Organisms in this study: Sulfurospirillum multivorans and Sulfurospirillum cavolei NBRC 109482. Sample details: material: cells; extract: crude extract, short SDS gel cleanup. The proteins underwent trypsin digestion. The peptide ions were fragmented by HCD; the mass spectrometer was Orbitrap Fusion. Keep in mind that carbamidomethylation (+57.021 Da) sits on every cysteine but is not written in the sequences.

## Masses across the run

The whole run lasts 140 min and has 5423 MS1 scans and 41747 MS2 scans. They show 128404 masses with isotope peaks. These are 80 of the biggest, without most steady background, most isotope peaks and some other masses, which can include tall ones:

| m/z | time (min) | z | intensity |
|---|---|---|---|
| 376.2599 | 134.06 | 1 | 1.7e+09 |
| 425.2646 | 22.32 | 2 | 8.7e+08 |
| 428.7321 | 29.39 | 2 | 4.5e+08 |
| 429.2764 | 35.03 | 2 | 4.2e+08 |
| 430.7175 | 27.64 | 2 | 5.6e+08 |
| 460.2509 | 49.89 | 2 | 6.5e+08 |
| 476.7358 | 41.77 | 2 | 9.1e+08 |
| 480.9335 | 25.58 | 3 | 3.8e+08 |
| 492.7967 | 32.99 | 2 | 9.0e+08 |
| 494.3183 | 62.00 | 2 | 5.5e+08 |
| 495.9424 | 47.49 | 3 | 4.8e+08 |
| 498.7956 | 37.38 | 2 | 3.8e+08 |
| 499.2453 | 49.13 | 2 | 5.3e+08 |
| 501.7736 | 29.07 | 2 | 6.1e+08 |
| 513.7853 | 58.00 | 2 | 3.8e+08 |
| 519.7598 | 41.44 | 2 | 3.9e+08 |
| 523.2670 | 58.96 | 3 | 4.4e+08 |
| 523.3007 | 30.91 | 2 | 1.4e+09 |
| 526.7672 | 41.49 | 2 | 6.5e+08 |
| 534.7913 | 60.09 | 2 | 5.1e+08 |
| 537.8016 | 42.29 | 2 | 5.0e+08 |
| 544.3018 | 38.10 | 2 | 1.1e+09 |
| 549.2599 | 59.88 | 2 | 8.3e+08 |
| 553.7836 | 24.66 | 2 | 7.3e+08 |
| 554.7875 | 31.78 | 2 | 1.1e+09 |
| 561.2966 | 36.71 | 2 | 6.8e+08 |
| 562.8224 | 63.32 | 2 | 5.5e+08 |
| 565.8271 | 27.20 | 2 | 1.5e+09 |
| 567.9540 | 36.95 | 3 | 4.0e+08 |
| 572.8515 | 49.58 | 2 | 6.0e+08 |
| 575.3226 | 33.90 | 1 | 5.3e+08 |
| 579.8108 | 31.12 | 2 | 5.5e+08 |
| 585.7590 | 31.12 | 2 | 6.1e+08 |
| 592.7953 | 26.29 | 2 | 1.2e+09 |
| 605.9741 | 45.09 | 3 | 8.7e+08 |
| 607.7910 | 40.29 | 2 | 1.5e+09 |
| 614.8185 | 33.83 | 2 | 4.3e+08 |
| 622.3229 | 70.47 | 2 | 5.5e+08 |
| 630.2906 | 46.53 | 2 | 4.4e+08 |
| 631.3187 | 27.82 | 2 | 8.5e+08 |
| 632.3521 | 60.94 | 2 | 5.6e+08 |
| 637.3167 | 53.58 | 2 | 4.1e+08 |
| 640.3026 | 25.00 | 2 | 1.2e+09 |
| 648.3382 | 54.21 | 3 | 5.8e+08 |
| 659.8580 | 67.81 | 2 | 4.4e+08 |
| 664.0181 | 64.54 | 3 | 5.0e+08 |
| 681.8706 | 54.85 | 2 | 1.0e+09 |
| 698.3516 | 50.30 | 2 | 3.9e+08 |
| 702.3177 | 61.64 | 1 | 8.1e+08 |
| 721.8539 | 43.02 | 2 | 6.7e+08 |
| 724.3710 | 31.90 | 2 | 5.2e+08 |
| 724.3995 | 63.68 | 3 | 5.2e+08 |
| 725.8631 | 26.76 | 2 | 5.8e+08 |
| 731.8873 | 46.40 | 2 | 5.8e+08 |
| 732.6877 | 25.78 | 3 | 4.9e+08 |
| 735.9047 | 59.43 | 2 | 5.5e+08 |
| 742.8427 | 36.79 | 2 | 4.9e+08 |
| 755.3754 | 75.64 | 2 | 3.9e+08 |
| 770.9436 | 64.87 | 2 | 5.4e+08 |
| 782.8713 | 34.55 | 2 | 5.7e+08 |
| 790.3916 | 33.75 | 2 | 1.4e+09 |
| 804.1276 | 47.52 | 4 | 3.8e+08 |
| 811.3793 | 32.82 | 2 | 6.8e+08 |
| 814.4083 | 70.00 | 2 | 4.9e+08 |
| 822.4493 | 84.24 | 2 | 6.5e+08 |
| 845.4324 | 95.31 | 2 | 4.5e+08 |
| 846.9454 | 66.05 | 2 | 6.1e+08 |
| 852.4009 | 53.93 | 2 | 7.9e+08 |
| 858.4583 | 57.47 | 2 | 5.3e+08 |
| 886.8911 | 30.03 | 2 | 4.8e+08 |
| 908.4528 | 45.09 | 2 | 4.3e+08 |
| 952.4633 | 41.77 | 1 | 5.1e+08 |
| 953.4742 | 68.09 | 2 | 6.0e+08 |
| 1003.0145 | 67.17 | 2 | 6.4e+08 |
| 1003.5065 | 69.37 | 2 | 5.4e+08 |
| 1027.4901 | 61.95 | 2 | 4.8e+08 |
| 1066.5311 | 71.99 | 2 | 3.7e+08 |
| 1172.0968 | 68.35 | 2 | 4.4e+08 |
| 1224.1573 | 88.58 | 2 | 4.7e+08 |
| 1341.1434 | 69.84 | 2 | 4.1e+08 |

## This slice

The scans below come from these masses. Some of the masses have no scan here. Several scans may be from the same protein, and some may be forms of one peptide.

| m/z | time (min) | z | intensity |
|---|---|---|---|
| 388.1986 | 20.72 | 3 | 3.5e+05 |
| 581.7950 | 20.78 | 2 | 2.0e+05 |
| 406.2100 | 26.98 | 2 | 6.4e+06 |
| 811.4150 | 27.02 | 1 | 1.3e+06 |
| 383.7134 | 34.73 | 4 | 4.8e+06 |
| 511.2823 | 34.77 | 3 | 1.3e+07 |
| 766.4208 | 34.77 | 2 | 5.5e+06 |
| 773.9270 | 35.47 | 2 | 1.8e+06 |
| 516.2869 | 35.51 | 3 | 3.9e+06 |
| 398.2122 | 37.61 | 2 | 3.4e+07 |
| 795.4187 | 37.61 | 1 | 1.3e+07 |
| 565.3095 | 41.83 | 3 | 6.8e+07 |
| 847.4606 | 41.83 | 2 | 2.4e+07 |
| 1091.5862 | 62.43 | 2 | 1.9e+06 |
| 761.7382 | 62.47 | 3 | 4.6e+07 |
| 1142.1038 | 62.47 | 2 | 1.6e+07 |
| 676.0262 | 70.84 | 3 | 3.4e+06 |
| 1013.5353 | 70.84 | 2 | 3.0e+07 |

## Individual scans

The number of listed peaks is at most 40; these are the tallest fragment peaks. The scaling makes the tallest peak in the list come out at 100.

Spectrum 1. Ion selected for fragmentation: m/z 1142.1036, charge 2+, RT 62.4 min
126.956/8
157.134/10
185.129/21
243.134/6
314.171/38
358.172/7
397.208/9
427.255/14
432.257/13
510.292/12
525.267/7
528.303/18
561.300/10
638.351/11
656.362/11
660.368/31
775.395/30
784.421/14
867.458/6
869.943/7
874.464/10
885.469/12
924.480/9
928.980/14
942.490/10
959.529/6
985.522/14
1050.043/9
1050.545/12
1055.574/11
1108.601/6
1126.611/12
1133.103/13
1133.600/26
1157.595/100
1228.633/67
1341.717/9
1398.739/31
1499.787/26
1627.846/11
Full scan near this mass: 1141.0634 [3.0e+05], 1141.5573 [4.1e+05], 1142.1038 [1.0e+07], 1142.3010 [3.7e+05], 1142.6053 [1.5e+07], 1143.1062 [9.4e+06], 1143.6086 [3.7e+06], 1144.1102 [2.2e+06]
Putative IDs: {"ALELTQQTGIAPWVDVEREK": "99%"}
Protein: Small ribosomal subunit protein uS4 (rpsD, A0AA86E0M6)
Peaks accounted for: a2 at 157.134, b2 at 185.129, int. LE at 243.134, b3 at 314.171, int. TQQ at 358.172, b4 at 427.255, y3 at 432.257, b5-H2O at 510.292, b5 at 528.303, y4 at 561.300, b6-H2O at 638.351, b6 at 656.362, y5 at 660.368, y6 at 775.395, b7 at 784.421, b8-H2O at 867.458, y15-NH3²⁺ at 869.943, y7 at 874.464, b8 at 885.469, b9-H2O at 924.480, y16²⁺ at 928.980, b9 at 942.490, y17²⁺ at 985.522, y18²⁺ at 1050.043, y18²⁺ 13C at 1050.545, b10 at 1055.574, b11-H2O at 1108.601, b11 at 1126.611, parent-H2O²⁺ at 1133.103, parent-NH3²⁺ at 1133.600, y9 at 1157.595, y10 at 1228.633, y11 at 1341.717, y12 at 1398.739, y13 at 1499.787, y14 at 1627.846

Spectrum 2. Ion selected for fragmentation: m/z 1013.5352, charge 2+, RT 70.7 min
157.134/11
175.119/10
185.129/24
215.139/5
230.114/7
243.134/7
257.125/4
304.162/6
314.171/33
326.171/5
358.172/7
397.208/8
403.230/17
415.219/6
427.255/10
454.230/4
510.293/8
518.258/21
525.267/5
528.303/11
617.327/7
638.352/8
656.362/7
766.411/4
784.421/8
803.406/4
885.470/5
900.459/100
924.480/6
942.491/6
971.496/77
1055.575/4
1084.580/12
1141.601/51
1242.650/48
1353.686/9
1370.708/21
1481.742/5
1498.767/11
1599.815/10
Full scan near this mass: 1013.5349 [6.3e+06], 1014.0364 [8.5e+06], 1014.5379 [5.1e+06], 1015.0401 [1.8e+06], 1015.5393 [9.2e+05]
Compared with scan 1, the neutral mass is about 257.14 Da lighter. The peaks in common include scan 1's b3, b4, b5, b6, b7, b8, b9 and b10. Moved by the same mass: that scan's y3 to 175.119 (y1 here), y4 to 304.162 (y2 here), y5 to 403.230 (y3 here), y6 to 518.258 (y4 here), y7 to 617.327 (y5 here).
Putative IDs: {"ALELTQQTGIAPWVDVER": "99%"}
Protein: Small ribosomal subunit protein uS4 (rpsD, A0AA86E0M6)
Peaks accounted for: a2 at 157.134, y1 at 175.119, b2 at 185.129, int. LT at 215.139, int. TQ at 230.114, int. LE at 243.134, int. QQ at 257.125, y2 at 304.162, b3 at 314.171, int. TQQ at 358.172, y3 at 403.230, b4 at 427.255, b5-H2O at 510.293, y4 at 518.258, b5 at 528.303, y5 at 617.327, b6-H2O at 638.352, b6 at 656.362, b7-H2O at 766.411, b7 at 784.421, y6 at 803.406, b8 at 885.470, y7 at 900.459, b9-H2O at 924.480, b9 at 942.491, y8 at 971.496, b10 at 1055.575, y9 at 1084.580, y10 at 1141.601, y11 at 1242.650, y12-NH3 at 1353.686, y12 at 1370.708, y13-NH3 at 1481.742, y13 at 1498.767, y14 at 1599.815

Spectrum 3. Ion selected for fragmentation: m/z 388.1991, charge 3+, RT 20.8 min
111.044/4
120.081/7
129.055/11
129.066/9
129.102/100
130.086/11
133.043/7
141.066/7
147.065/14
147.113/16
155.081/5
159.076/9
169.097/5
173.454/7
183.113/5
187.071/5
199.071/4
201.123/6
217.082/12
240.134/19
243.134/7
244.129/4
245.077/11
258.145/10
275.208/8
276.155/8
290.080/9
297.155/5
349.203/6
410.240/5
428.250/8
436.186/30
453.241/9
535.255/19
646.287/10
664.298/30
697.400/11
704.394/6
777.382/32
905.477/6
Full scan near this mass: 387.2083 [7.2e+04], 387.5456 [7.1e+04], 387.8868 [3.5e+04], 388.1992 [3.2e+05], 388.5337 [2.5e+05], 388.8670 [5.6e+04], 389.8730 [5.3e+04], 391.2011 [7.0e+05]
Putative IDs: {"AGEKIEVCEK": "99%"}
Protein: Small ribosomal subunit protein uS4 (rpsD, A0AA86E0M6)
Peaks accounted for: b2 at 129.066, y1-H2O at 129.102, y1-NH3 at 130.086, Imm-C(cam) at 133.043, y1 at 147.113, y2-H2O at 258.145, y2 at 276.155, int. GEKI at 428.250, y3 at 436.186, y7²⁺ at 453.241, y4 at 535.255, y5-H2O at 646.287, y5 at 664.298, y6 at 777.382, y7 at 905.477

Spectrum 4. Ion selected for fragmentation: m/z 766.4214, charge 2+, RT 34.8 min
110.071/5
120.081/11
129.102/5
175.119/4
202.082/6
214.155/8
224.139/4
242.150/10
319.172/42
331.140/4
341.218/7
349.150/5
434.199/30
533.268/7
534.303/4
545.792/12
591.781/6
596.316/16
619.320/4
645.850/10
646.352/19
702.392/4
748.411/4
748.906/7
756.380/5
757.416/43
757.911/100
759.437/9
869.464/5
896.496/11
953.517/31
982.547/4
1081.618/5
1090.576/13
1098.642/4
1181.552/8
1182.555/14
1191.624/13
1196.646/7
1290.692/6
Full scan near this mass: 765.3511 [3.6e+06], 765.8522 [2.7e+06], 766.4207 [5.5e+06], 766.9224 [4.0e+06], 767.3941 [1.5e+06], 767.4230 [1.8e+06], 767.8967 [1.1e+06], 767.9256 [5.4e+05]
Putative IDs: {"QLVTHGHILVN[+0.9840]GSR": "99%"}
Protein: Small ribosomal subunit protein uS4 (rpsD, A0AA86E0M6)
Peaks accounted for: Imm-H at 110.071, y1 at 175.119, a2 at 214.155, b2-H2O at 224.139, b2 at 242.150, y3 at 319.172, b3 at 341.218, y4 at 434.199, y5 at 533.268, y10²⁺ at 545.792, y11²⁺ at 596.316, b6-NH3 at 619.320, y12²⁺ at 645.850, y6 at 646.352, y13²⁺ at 702.392, b7-NH3 at 756.380, parent-H2O²⁺ at 757.416, parent-NH3²⁺ at 757.911, y7 at 759.437, b8-NH3 at 869.464, y8 at 896.496, y9 at 953.517, b9-NH3 at 982.547, b10-NH3 at 1081.618, y10 at 1090.576, b10 at 1098.642, y11 at 1191.624, b11-NH3 at 1196.646, y12 at 1290.692

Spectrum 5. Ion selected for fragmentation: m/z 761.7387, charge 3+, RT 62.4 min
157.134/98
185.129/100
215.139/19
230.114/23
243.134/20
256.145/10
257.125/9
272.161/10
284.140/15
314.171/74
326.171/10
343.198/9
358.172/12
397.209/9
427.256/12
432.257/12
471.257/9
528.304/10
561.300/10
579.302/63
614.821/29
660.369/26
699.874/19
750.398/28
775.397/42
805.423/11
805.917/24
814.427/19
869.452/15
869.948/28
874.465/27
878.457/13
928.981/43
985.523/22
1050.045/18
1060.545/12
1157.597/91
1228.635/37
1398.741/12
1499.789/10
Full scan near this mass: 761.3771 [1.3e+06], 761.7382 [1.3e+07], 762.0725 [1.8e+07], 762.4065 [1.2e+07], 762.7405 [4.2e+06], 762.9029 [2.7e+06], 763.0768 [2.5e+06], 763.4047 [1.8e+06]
The same neutral mass as scan 1, at another charge and at about the same time. The peaks in common include scan 1's y7, y9, y10, y12, y13, y16²⁺, y17²⁺ and y18²⁺.
Putative IDs: {"ALELTQQTGIAPWVDVEREK": "99%"}
Protein: Small ribosomal subunit protein uS4 (rpsD, A0AA86E0M6)
Peaks accounted for: a2 at 157.134, b2 at 185.129, int. LT at 215.139, int. TQ at 230.114, int. LE at 243.134, int. PW-CO at 256.145, int. QQ at 257.125, int. TGI at 272.161, int. PW at 284.140, b3 at 314.171, int. LTQ at 343.198, int. TQQ at 358.172, b4 at 427.256, y3 at 432.257, int. LTQQ at 471.257, b5 at 528.304, y4 at 561.300, y9²⁺ at 579.302, y10²⁺ at 614.821, y5 at 660.369, y12²⁺ at 699.874, y13²⁺ at 750.398, y6 at 775.397, y14-H2O²⁺ at 805.423, y14-NH3²⁺ at 805.917, y14²⁺ at 814.427, y15-H2O²⁺ at 869.452, y15-NH3²⁺ at 869.948, y7 at 874.465, y15²⁺ at 878.457, y16²⁺ at 928.981, y17²⁺ at 985.523, y18²⁺ at 1050.045, y8 at 1060.545, y9 at 1157.597, y10 at 1228.635, y12 at 1398.741, y13 at 1499.789

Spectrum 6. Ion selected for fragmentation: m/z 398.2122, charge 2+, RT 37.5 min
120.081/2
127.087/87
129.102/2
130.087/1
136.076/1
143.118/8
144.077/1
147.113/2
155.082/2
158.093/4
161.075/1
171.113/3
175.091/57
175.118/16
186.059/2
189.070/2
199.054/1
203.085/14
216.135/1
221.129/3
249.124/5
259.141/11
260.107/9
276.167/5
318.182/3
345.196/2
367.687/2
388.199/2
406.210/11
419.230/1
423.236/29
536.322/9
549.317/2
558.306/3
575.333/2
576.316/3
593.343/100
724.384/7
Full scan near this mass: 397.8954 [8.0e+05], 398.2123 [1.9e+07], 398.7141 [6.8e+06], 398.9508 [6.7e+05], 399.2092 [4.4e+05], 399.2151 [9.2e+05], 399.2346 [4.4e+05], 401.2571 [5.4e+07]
Putative IDs: {"AMGIFTR": "99%"}
Protein: Small ribosomal subunit protein uS4 (rpsD, A0AA86E0M6)
Peaks accounted for: Imm-F at 120.081, int. GI-CO at 143.118, y1-NH3 at 158.093, int. MG-CO at 161.075, int. GI at 171.113, a2 at 175.091, y1 at 175.118, int. MG at 189.070, b2 at 203.085, int. FT-CO at 221.129, int. FT at 249.124, y2-NH3 at 259.141, b3 at 260.107, y2 at 276.167, int. GIF at 318.182, y3-NH3 at 406.210, int. GIFT at 419.230, y3 at 423.236, y4 at 536.322, y5-H2O at 575.333, y5-NH3 at 576.316, y5 at 593.343, y6 at 724.384

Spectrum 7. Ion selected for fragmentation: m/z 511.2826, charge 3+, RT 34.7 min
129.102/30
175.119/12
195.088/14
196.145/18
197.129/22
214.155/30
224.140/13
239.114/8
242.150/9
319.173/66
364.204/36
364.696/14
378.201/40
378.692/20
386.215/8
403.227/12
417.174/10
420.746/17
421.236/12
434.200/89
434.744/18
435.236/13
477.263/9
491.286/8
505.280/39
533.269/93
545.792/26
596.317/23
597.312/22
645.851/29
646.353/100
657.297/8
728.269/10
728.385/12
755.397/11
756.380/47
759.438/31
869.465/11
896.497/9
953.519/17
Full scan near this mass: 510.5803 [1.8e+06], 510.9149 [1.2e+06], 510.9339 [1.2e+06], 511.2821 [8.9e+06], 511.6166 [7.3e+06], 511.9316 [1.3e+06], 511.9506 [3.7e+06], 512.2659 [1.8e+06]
Same neutral mass as scan 4, in a different charge state and at about the same time. Recurring here: that scan's y5, y6, y7, y8, y9, y10²⁺, y11²⁺ and y12²⁺.
Putative IDs: {"QLVTHGHILVN[+0.9840]GSR": "99%"}
Protein: Small ribosomal subunit protein uS4 (rpsD, A0AA86E0M6)
Peaks accounted for: y1 at 175.119, int. HG at 195.088, a2 at 214.155, b2-H2O at 224.140, int. TH at 239.114, b2 at 242.150, y3 at 319.173, b7-H2O²⁺ at 378.201, b7-NH3²⁺ at 378.692, y4-NH3 at 417.174, y4 at 434.200, b8-H2O²⁺ at 434.744, b8-NH3²⁺ at 435.236, y9²⁺ at 477.263, b9-H2O²⁺ at 491.286, parent-H2O³⁺ at 505.280, y5 at 533.269, y10²⁺ at 545.792, y11²⁺ at 596.317, y12²⁺ at 645.851, y6 at 646.353, b7-H2O at 755.397, b7-NH3 at 756.380, y7 at 759.438, b8-NH3 at 869.465, y8 at 896.497, y9 at 953.519

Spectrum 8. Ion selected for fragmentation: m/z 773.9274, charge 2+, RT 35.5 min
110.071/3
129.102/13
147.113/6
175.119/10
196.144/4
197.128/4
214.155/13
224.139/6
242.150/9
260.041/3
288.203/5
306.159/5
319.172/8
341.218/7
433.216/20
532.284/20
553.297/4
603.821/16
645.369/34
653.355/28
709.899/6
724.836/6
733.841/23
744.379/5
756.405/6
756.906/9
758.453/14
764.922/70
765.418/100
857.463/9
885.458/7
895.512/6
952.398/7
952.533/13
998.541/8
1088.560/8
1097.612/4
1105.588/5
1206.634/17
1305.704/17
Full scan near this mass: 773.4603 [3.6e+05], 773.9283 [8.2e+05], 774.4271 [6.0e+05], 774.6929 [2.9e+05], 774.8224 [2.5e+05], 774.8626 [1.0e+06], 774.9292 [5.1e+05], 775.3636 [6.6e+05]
Relative to scan 4, this peptide measures about 15.01 Da heavier. Recurring here: scan 4's b2, b3, y1 and y3. Shifted by that mass, divided by the ion's charge: that scan's y10 to 1105.588, y10²⁺ to 553.297, y11 to 1206.634, y11²⁺ to 603.821, y12 to 1305.704.
Putative IDs: {"QLVTH[+15.9949]GHILVNGSR": "90%"}
Protein: Small ribosomal subunit protein uS4 (rpsD, A0AA86E0M6)
Peaks accounted for: Imm-H at 110.071, y1 at 175.119, a2 at 214.155, b2-H2O at 224.139, b2 at 242.150, y3 at 319.172, b3 at 341.218, y4 at 433.216, y5 at 532.284, y10²⁺ at 553.297, y11²⁺ at 603.821, y6 at 645.369, y12²⁺ at 653.355, y13²⁺ at 709.899, y7 at 758.453, parent-H2O²⁺ at 764.922, parent-NH3²⁺ at 765.418, b8-NH3 at 885.458, y8 at 895.512, y9 at 952.533, b9-NH3 at 998.541, y10-NH3 at 1088.560, b10-NH3 at 1097.612, y10 at 1105.588, y11 at 1206.634, y12 at 1305.704

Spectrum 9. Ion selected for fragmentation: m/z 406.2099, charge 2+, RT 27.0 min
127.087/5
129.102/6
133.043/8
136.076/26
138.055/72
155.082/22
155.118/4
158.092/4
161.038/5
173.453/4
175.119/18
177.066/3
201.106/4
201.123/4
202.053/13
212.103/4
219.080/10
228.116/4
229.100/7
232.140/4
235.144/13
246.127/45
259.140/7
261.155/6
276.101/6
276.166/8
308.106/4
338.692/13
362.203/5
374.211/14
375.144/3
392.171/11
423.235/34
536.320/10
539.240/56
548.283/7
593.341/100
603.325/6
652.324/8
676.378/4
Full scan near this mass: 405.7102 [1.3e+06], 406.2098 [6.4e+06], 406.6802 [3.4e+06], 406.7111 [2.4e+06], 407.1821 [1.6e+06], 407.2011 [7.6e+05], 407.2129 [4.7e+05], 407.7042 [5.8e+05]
Relative to scan 6, the neutral mass is about 16.00 Da heavier. The peaks in common include scan 6's y1, y2, y3, y4 and y5. Moved by the same mass: scan 6's b2 to 219.080, b3 to 276.101.
Putative IDs: {"AM[+15.9949]GIFTR": "99%"}
Protein: Small ribosomal subunit protein uS4 (rpsD, A0AA86E0M6)
Peaks accounted for: b2-CH4SO at 155.082, y1-NH3 at 158.092, y1 at 175.119, b3-CH4SO at 212.103, b2 at 219.080, y2-NH3 at 259.140, b3 at 276.101, y2 at 276.166, parent-CH4SO²⁺ at 374.211, y3 at 423.235, y4 at 536.320, y5 at 593.341, y6-CH4SO at 676.378

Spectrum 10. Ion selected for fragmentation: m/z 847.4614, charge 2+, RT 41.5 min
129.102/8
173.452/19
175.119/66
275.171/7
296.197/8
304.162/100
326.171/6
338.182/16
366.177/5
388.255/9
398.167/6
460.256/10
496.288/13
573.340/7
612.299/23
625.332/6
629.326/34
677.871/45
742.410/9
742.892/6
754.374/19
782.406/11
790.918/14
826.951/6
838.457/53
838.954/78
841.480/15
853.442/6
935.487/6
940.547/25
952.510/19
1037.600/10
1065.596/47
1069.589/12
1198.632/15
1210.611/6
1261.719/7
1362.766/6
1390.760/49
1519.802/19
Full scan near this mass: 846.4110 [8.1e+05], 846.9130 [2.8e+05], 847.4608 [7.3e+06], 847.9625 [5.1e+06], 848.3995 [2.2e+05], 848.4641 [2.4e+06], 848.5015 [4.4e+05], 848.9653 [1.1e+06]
Putative IDs: {"IPEREEVVIPVEER": "99%"}
Protein: Small ribosomal subunit protein uS4 (rpsD, A0AA86E0M6)
Peaks accounted for: y1 at 175.119, y2 at 304.162, int. PVE at 326.171, b4 at 496.288, y5-NH3 at 612.299, b5 at 625.332, y5 at 629.326, y11²⁺ at 677.871, y6 at 742.410, b6 at 754.374, y13-NH3²⁺ at 782.406, y13²⁺ at 790.918, parent-H2O²⁺ at 838.457, parent-NH3²⁺ at 838.954, y7 at 841.480, b7 at 853.442, b8-NH3 at 935.487, y8 at 940.547, b8 at 952.510, a9 at 1037.600, b9 at 1065.596, y9 at 1069.589, y10 at 1198.632, b11 at 1261.719, a12 at 1362.766, b12 at 1390.760, b13 at 1519.802

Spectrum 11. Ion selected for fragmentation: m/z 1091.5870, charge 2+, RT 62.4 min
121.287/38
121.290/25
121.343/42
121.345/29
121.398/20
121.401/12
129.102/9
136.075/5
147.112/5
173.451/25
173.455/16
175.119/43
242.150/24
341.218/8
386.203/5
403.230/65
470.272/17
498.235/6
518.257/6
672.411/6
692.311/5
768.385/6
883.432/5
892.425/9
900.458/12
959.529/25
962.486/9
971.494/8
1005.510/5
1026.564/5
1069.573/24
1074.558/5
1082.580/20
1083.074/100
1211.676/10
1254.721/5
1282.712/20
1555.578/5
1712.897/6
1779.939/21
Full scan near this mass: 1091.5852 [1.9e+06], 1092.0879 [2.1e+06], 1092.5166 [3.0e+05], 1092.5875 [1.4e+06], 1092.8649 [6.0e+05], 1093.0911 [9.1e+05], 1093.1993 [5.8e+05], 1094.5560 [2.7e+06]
Relative to scan 2, this peptide measures about 156.10 Da heavier. Recurring here: that scan's y1, y3, y4, y7 and y8. Shifted by that mass: that scan's b3 to 470.272 (b4 here), b10 to 1211.676 (b11 here).
Putative IDs: {"RALELTQQTGIAPWVDVER": "90%"}
Protein: Small ribosomal subunit protein uS4 (rpsD, A0AA86E0M6)
Peaks accounted for: y1 at 175.119, int. GIA at 242.150, y3-NH3 at 386.203, y3 at 403.230, b4 at 470.272, int. PWVD at 498.235, y4 at 518.257, y7-NH3 at 883.432, y7 at 900.458, y8 at 971.494, parent-H2O²⁺ at 1082.580, parent-NH3²⁺ at 1083.074, b11 at 1211.676, a12 at 1254.721, b12 at 1282.712, y15 at 1712.897, b16 at 1779.939

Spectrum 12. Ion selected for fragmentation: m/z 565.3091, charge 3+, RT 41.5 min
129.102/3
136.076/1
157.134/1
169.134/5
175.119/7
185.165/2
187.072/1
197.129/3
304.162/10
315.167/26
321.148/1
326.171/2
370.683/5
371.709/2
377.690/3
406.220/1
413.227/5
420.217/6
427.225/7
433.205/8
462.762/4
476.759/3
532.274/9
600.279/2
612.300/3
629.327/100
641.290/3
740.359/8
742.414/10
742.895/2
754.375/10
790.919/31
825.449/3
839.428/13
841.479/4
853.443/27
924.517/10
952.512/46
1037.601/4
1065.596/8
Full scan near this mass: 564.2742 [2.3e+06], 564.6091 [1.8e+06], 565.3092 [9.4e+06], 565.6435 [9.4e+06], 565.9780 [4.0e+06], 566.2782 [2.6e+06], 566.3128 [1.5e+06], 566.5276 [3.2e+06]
Same neutral mass as scan 10, in a different charge state and at about the same time. Shared peaks include scan 10's b8, b9, y1, y2, y5, y6, y7 and y13²⁺.
Putative IDs: {"IPEREEVVIPVEER": "99%"}
Protein: Small ribosomal subunit protein uS4 (rpsD, A0AA86E0M6)
Peaks accounted for: int. PV-CO at 169.134, y1 at 175.119, int. PV at 197.129, y2 at 304.162, y5²⁺ at 315.167, int. PVE at 326.171, y6²⁺ at 371.709, b6²⁺ at 377.690, b7²⁺ at 427.225, y3 at 433.205, b8²⁺ at 476.759, y4 at 532.274, y5-NH3 at 612.300, y5 at 629.327, int. PEREE at 641.290, int. PEREEV at 740.359, y6 at 742.414, b6 at 754.375, y13²⁺ at 790.919, a7 at 825.449, y7 at 841.479, b7 at 853.443, a8 at 924.517, b8 at 952.512, a9 at 1037.601, b9 at 1065.596

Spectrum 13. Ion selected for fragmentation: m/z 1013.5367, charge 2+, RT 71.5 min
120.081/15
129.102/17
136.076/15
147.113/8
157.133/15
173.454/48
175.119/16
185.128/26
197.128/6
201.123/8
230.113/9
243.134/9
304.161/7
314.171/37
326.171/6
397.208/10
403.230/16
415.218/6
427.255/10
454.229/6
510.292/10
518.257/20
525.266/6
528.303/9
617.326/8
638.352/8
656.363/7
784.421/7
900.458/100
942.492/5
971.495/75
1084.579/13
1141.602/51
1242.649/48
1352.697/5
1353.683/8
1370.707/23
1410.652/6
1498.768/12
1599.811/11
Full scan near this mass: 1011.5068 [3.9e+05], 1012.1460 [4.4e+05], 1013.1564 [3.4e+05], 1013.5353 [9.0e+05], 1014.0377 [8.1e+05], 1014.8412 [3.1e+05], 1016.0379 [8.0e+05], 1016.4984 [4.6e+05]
The same precursor as scan 2. Shared peaks include scan 2's y7, y8, y9, y10, y11, y12, y13 and y14.
Putative IDs: {"ALELTQQTGIAPWVDVER": "99%"}
Protein: Small ribosomal subunit protein uS4 (rpsD, A0AA86E0M6)
Peaks accounted for: a2 at 157.133, y1 at 175.119, b2 at 185.128, int. TQ at 230.113, int. LE at 243.134, y2 at 304.161, b3 at 314.171, y3 at 403.230, b4 at 427.255, b5-H2O at 510.292, y4 at 518.257, b5 at 528.303, y5 at 617.326, b6-H2O at 638.352, b6 at 656.363, b7 at 784.421, y7 at 900.458, b9 at 942.492, y8 at 971.495, y9 at 1084.579, y10 at 1141.602, y11 at 1242.649, y12-H2O at 1352.697, y12-NH3 at 1353.683, y12 at 1370.707, y13 at 1498.768, y14 at 1599.811

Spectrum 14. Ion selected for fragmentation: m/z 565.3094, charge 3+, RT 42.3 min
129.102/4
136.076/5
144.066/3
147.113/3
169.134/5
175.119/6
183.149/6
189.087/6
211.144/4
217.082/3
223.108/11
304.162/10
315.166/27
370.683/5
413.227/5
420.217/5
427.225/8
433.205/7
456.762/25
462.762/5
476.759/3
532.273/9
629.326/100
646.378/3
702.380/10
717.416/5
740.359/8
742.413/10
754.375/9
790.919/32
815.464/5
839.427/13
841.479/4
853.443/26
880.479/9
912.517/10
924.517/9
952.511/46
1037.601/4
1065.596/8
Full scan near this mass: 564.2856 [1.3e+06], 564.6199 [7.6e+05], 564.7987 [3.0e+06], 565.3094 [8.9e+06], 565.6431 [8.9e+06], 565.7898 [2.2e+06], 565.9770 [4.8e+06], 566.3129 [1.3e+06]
Same precursor as scan 12. Shared peaks include that scan's y2, y3, y4, y5, y5²⁺, y6, y7 and y13²⁺.
Putative IDs: {"IPEREEVVIPVEER": "99%"}
Protein: Small ribosomal subunit protein uS4 (rpsD, A0AA86E0M6)
Peaks accounted for: y1 at 175.119, a2 at 183.149, b2 at 211.144, y2 at 304.162, y5²⁺ at 315.166, b7²⁺ at 427.225, y3 at 433.205, b8²⁺ at 476.759, y4 at 532.273, y5 at 629.326, int. PEREEV at 740.359, y6 at 742.413, b6 at 754.375, y13²⁺ at 790.919, y7 at 841.479, b7 at 853.443, a8 at 924.517, b8 at 952.511, a9 at 1037.601, b9 at 1065.596

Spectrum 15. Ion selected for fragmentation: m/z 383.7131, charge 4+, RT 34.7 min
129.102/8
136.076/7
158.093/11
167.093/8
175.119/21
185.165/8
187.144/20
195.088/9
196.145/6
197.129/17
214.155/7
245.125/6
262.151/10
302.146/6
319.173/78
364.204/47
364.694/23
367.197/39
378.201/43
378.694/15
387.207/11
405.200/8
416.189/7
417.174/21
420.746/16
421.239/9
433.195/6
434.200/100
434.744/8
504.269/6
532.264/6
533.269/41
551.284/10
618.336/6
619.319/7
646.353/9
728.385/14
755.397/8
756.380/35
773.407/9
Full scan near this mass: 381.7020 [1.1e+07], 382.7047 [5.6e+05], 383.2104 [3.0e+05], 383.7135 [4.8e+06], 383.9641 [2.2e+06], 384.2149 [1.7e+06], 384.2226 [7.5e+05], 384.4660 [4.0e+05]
Same neutral mass as scan 7, in a different charge state and at about the same time. The peaks in common include scan 7's y1, y3, y4, y5 and y6.
Putative IDs: {"QLVTHGHILVN[+0.9840]GSR": "99%"}
Protein: Small ribosomal subunit protein uS4 (rpsD, A0AA86E0M6)
Peaks accounted for: y1-NH3 at 158.093, int. HG-CO at 167.093, y1 at 175.119, int. HG at 195.088, a2 at 214.155, y2-NH3 at 245.125, y2 at 262.151, y3-NH3 at 302.146, y3 at 319.173, b7-H2O²⁺ at 378.201, b7-NH3²⁺ at 378.694, b7²⁺ at 387.207, y4-H2O at 416.189, y4-NH3 at 417.174, int. THGH at 433.195, y4 at 434.200, b8-H2O²⁺ at 434.744, y5 at 533.269, b6-H2O at 618.336, b6-NH3 at 619.319, y6 at 646.353, b7-H2O at 755.397, b7-NH3 at 756.380, b7 at 773.407

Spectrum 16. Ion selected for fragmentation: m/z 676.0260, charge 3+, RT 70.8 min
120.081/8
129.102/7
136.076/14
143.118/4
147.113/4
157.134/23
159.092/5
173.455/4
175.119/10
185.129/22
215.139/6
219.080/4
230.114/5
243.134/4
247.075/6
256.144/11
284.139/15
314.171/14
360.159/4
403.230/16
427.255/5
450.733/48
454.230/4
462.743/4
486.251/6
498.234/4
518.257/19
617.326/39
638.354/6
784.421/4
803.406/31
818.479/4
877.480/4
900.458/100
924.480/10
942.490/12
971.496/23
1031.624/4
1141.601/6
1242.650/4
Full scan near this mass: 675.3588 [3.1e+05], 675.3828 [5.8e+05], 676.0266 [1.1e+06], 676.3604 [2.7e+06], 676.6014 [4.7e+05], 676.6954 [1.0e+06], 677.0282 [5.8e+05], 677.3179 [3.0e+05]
Same neutral mass as scan 2, at another charge and at about the same time. The peaks in common include scan 2's y3, y4, y5, y6, y7, y8, y10 and y11.
Putative IDs: {"ALELTQQTGIAPWVDVER": "99%"}
Protein: Small ribosomal subunit protein uS4 (rpsD, A0AA86E0M6)
Peaks accounted for: a2 at 157.134, Imm-W at 159.092, y1 at 175.119, b2 at 185.129, int. LT at 215.139, int. TQ at 230.114, int. LE at 243.134, int. PW-CO at 256.144, int. PW at 284.139, b3 at 314.171, y3 at 403.230, b4 at 427.255, y7²⁺ at 450.733, y8²⁺ at 486.251, int. PWVD at 498.234, y4 at 518.257, y5 at 617.326, b6-H2O at 638.354, b7 at 784.421, y6 at 803.406, y7 at 900.458, b9-H2O at 924.480, b9 at 942.490, y8 at 971.496, y10 at 1141.601, y11 at 1242.650

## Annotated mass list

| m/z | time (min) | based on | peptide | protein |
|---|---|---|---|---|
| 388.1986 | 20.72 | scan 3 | AGEKIEVCEK | rpsD |
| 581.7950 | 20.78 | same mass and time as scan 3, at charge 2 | AGEKIEVCEK | rpsD |
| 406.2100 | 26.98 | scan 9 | AM[+15.9949]GIFTR | rpsD |
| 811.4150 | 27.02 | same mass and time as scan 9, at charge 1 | AM[+15.9949]GIFTR | rpsD |
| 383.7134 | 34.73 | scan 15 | QLVTHGHILVN[+0.9840]GSR | rpsD |
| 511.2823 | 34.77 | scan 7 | QLVTHGHILVN[+0.9840]GSR | rpsD |
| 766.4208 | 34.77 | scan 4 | QLVTHGHILVN[+0.9840]GSR | rpsD |
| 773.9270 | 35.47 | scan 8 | QLVTH[+15.9949]GHILVNGSR | rpsD |
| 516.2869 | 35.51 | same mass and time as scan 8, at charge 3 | QLVTH[+15.9949]GHILVNGSR | rpsD |
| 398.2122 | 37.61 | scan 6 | AMGIFTR | rpsD |
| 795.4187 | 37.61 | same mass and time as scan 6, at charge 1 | AMGIFTR | rpsD |
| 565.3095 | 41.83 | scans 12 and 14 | IPEREEVVIPVEER | rpsD |
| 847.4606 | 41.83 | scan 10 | IPEREEVVIPVEER | rpsD |
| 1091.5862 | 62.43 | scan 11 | RALELTQQTGIAPWVDVER | rpsD |
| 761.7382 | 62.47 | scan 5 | ALELTQQTGIAPWVDVEREK | rpsD |
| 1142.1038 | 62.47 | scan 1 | ALELTQQTGIAPWVDVEREK | rpsD |
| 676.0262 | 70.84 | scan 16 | ALELTQQTGIAPWVDVER | rpsD |
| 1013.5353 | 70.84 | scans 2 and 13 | ALELTQQTGIAPWVDVER | rpsD |

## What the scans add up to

- Scans 1, 2, 3, 4, 5, 6, 7, 8, 9, 10, 11, 12, 13, 14, 15 and 16: 7 peptides of Small ribosomal subunit protein uS4 (rpsD, A0AA86E0M6). These scans cover residues 118-131, 141-150 and 159-200 of its 208 residues.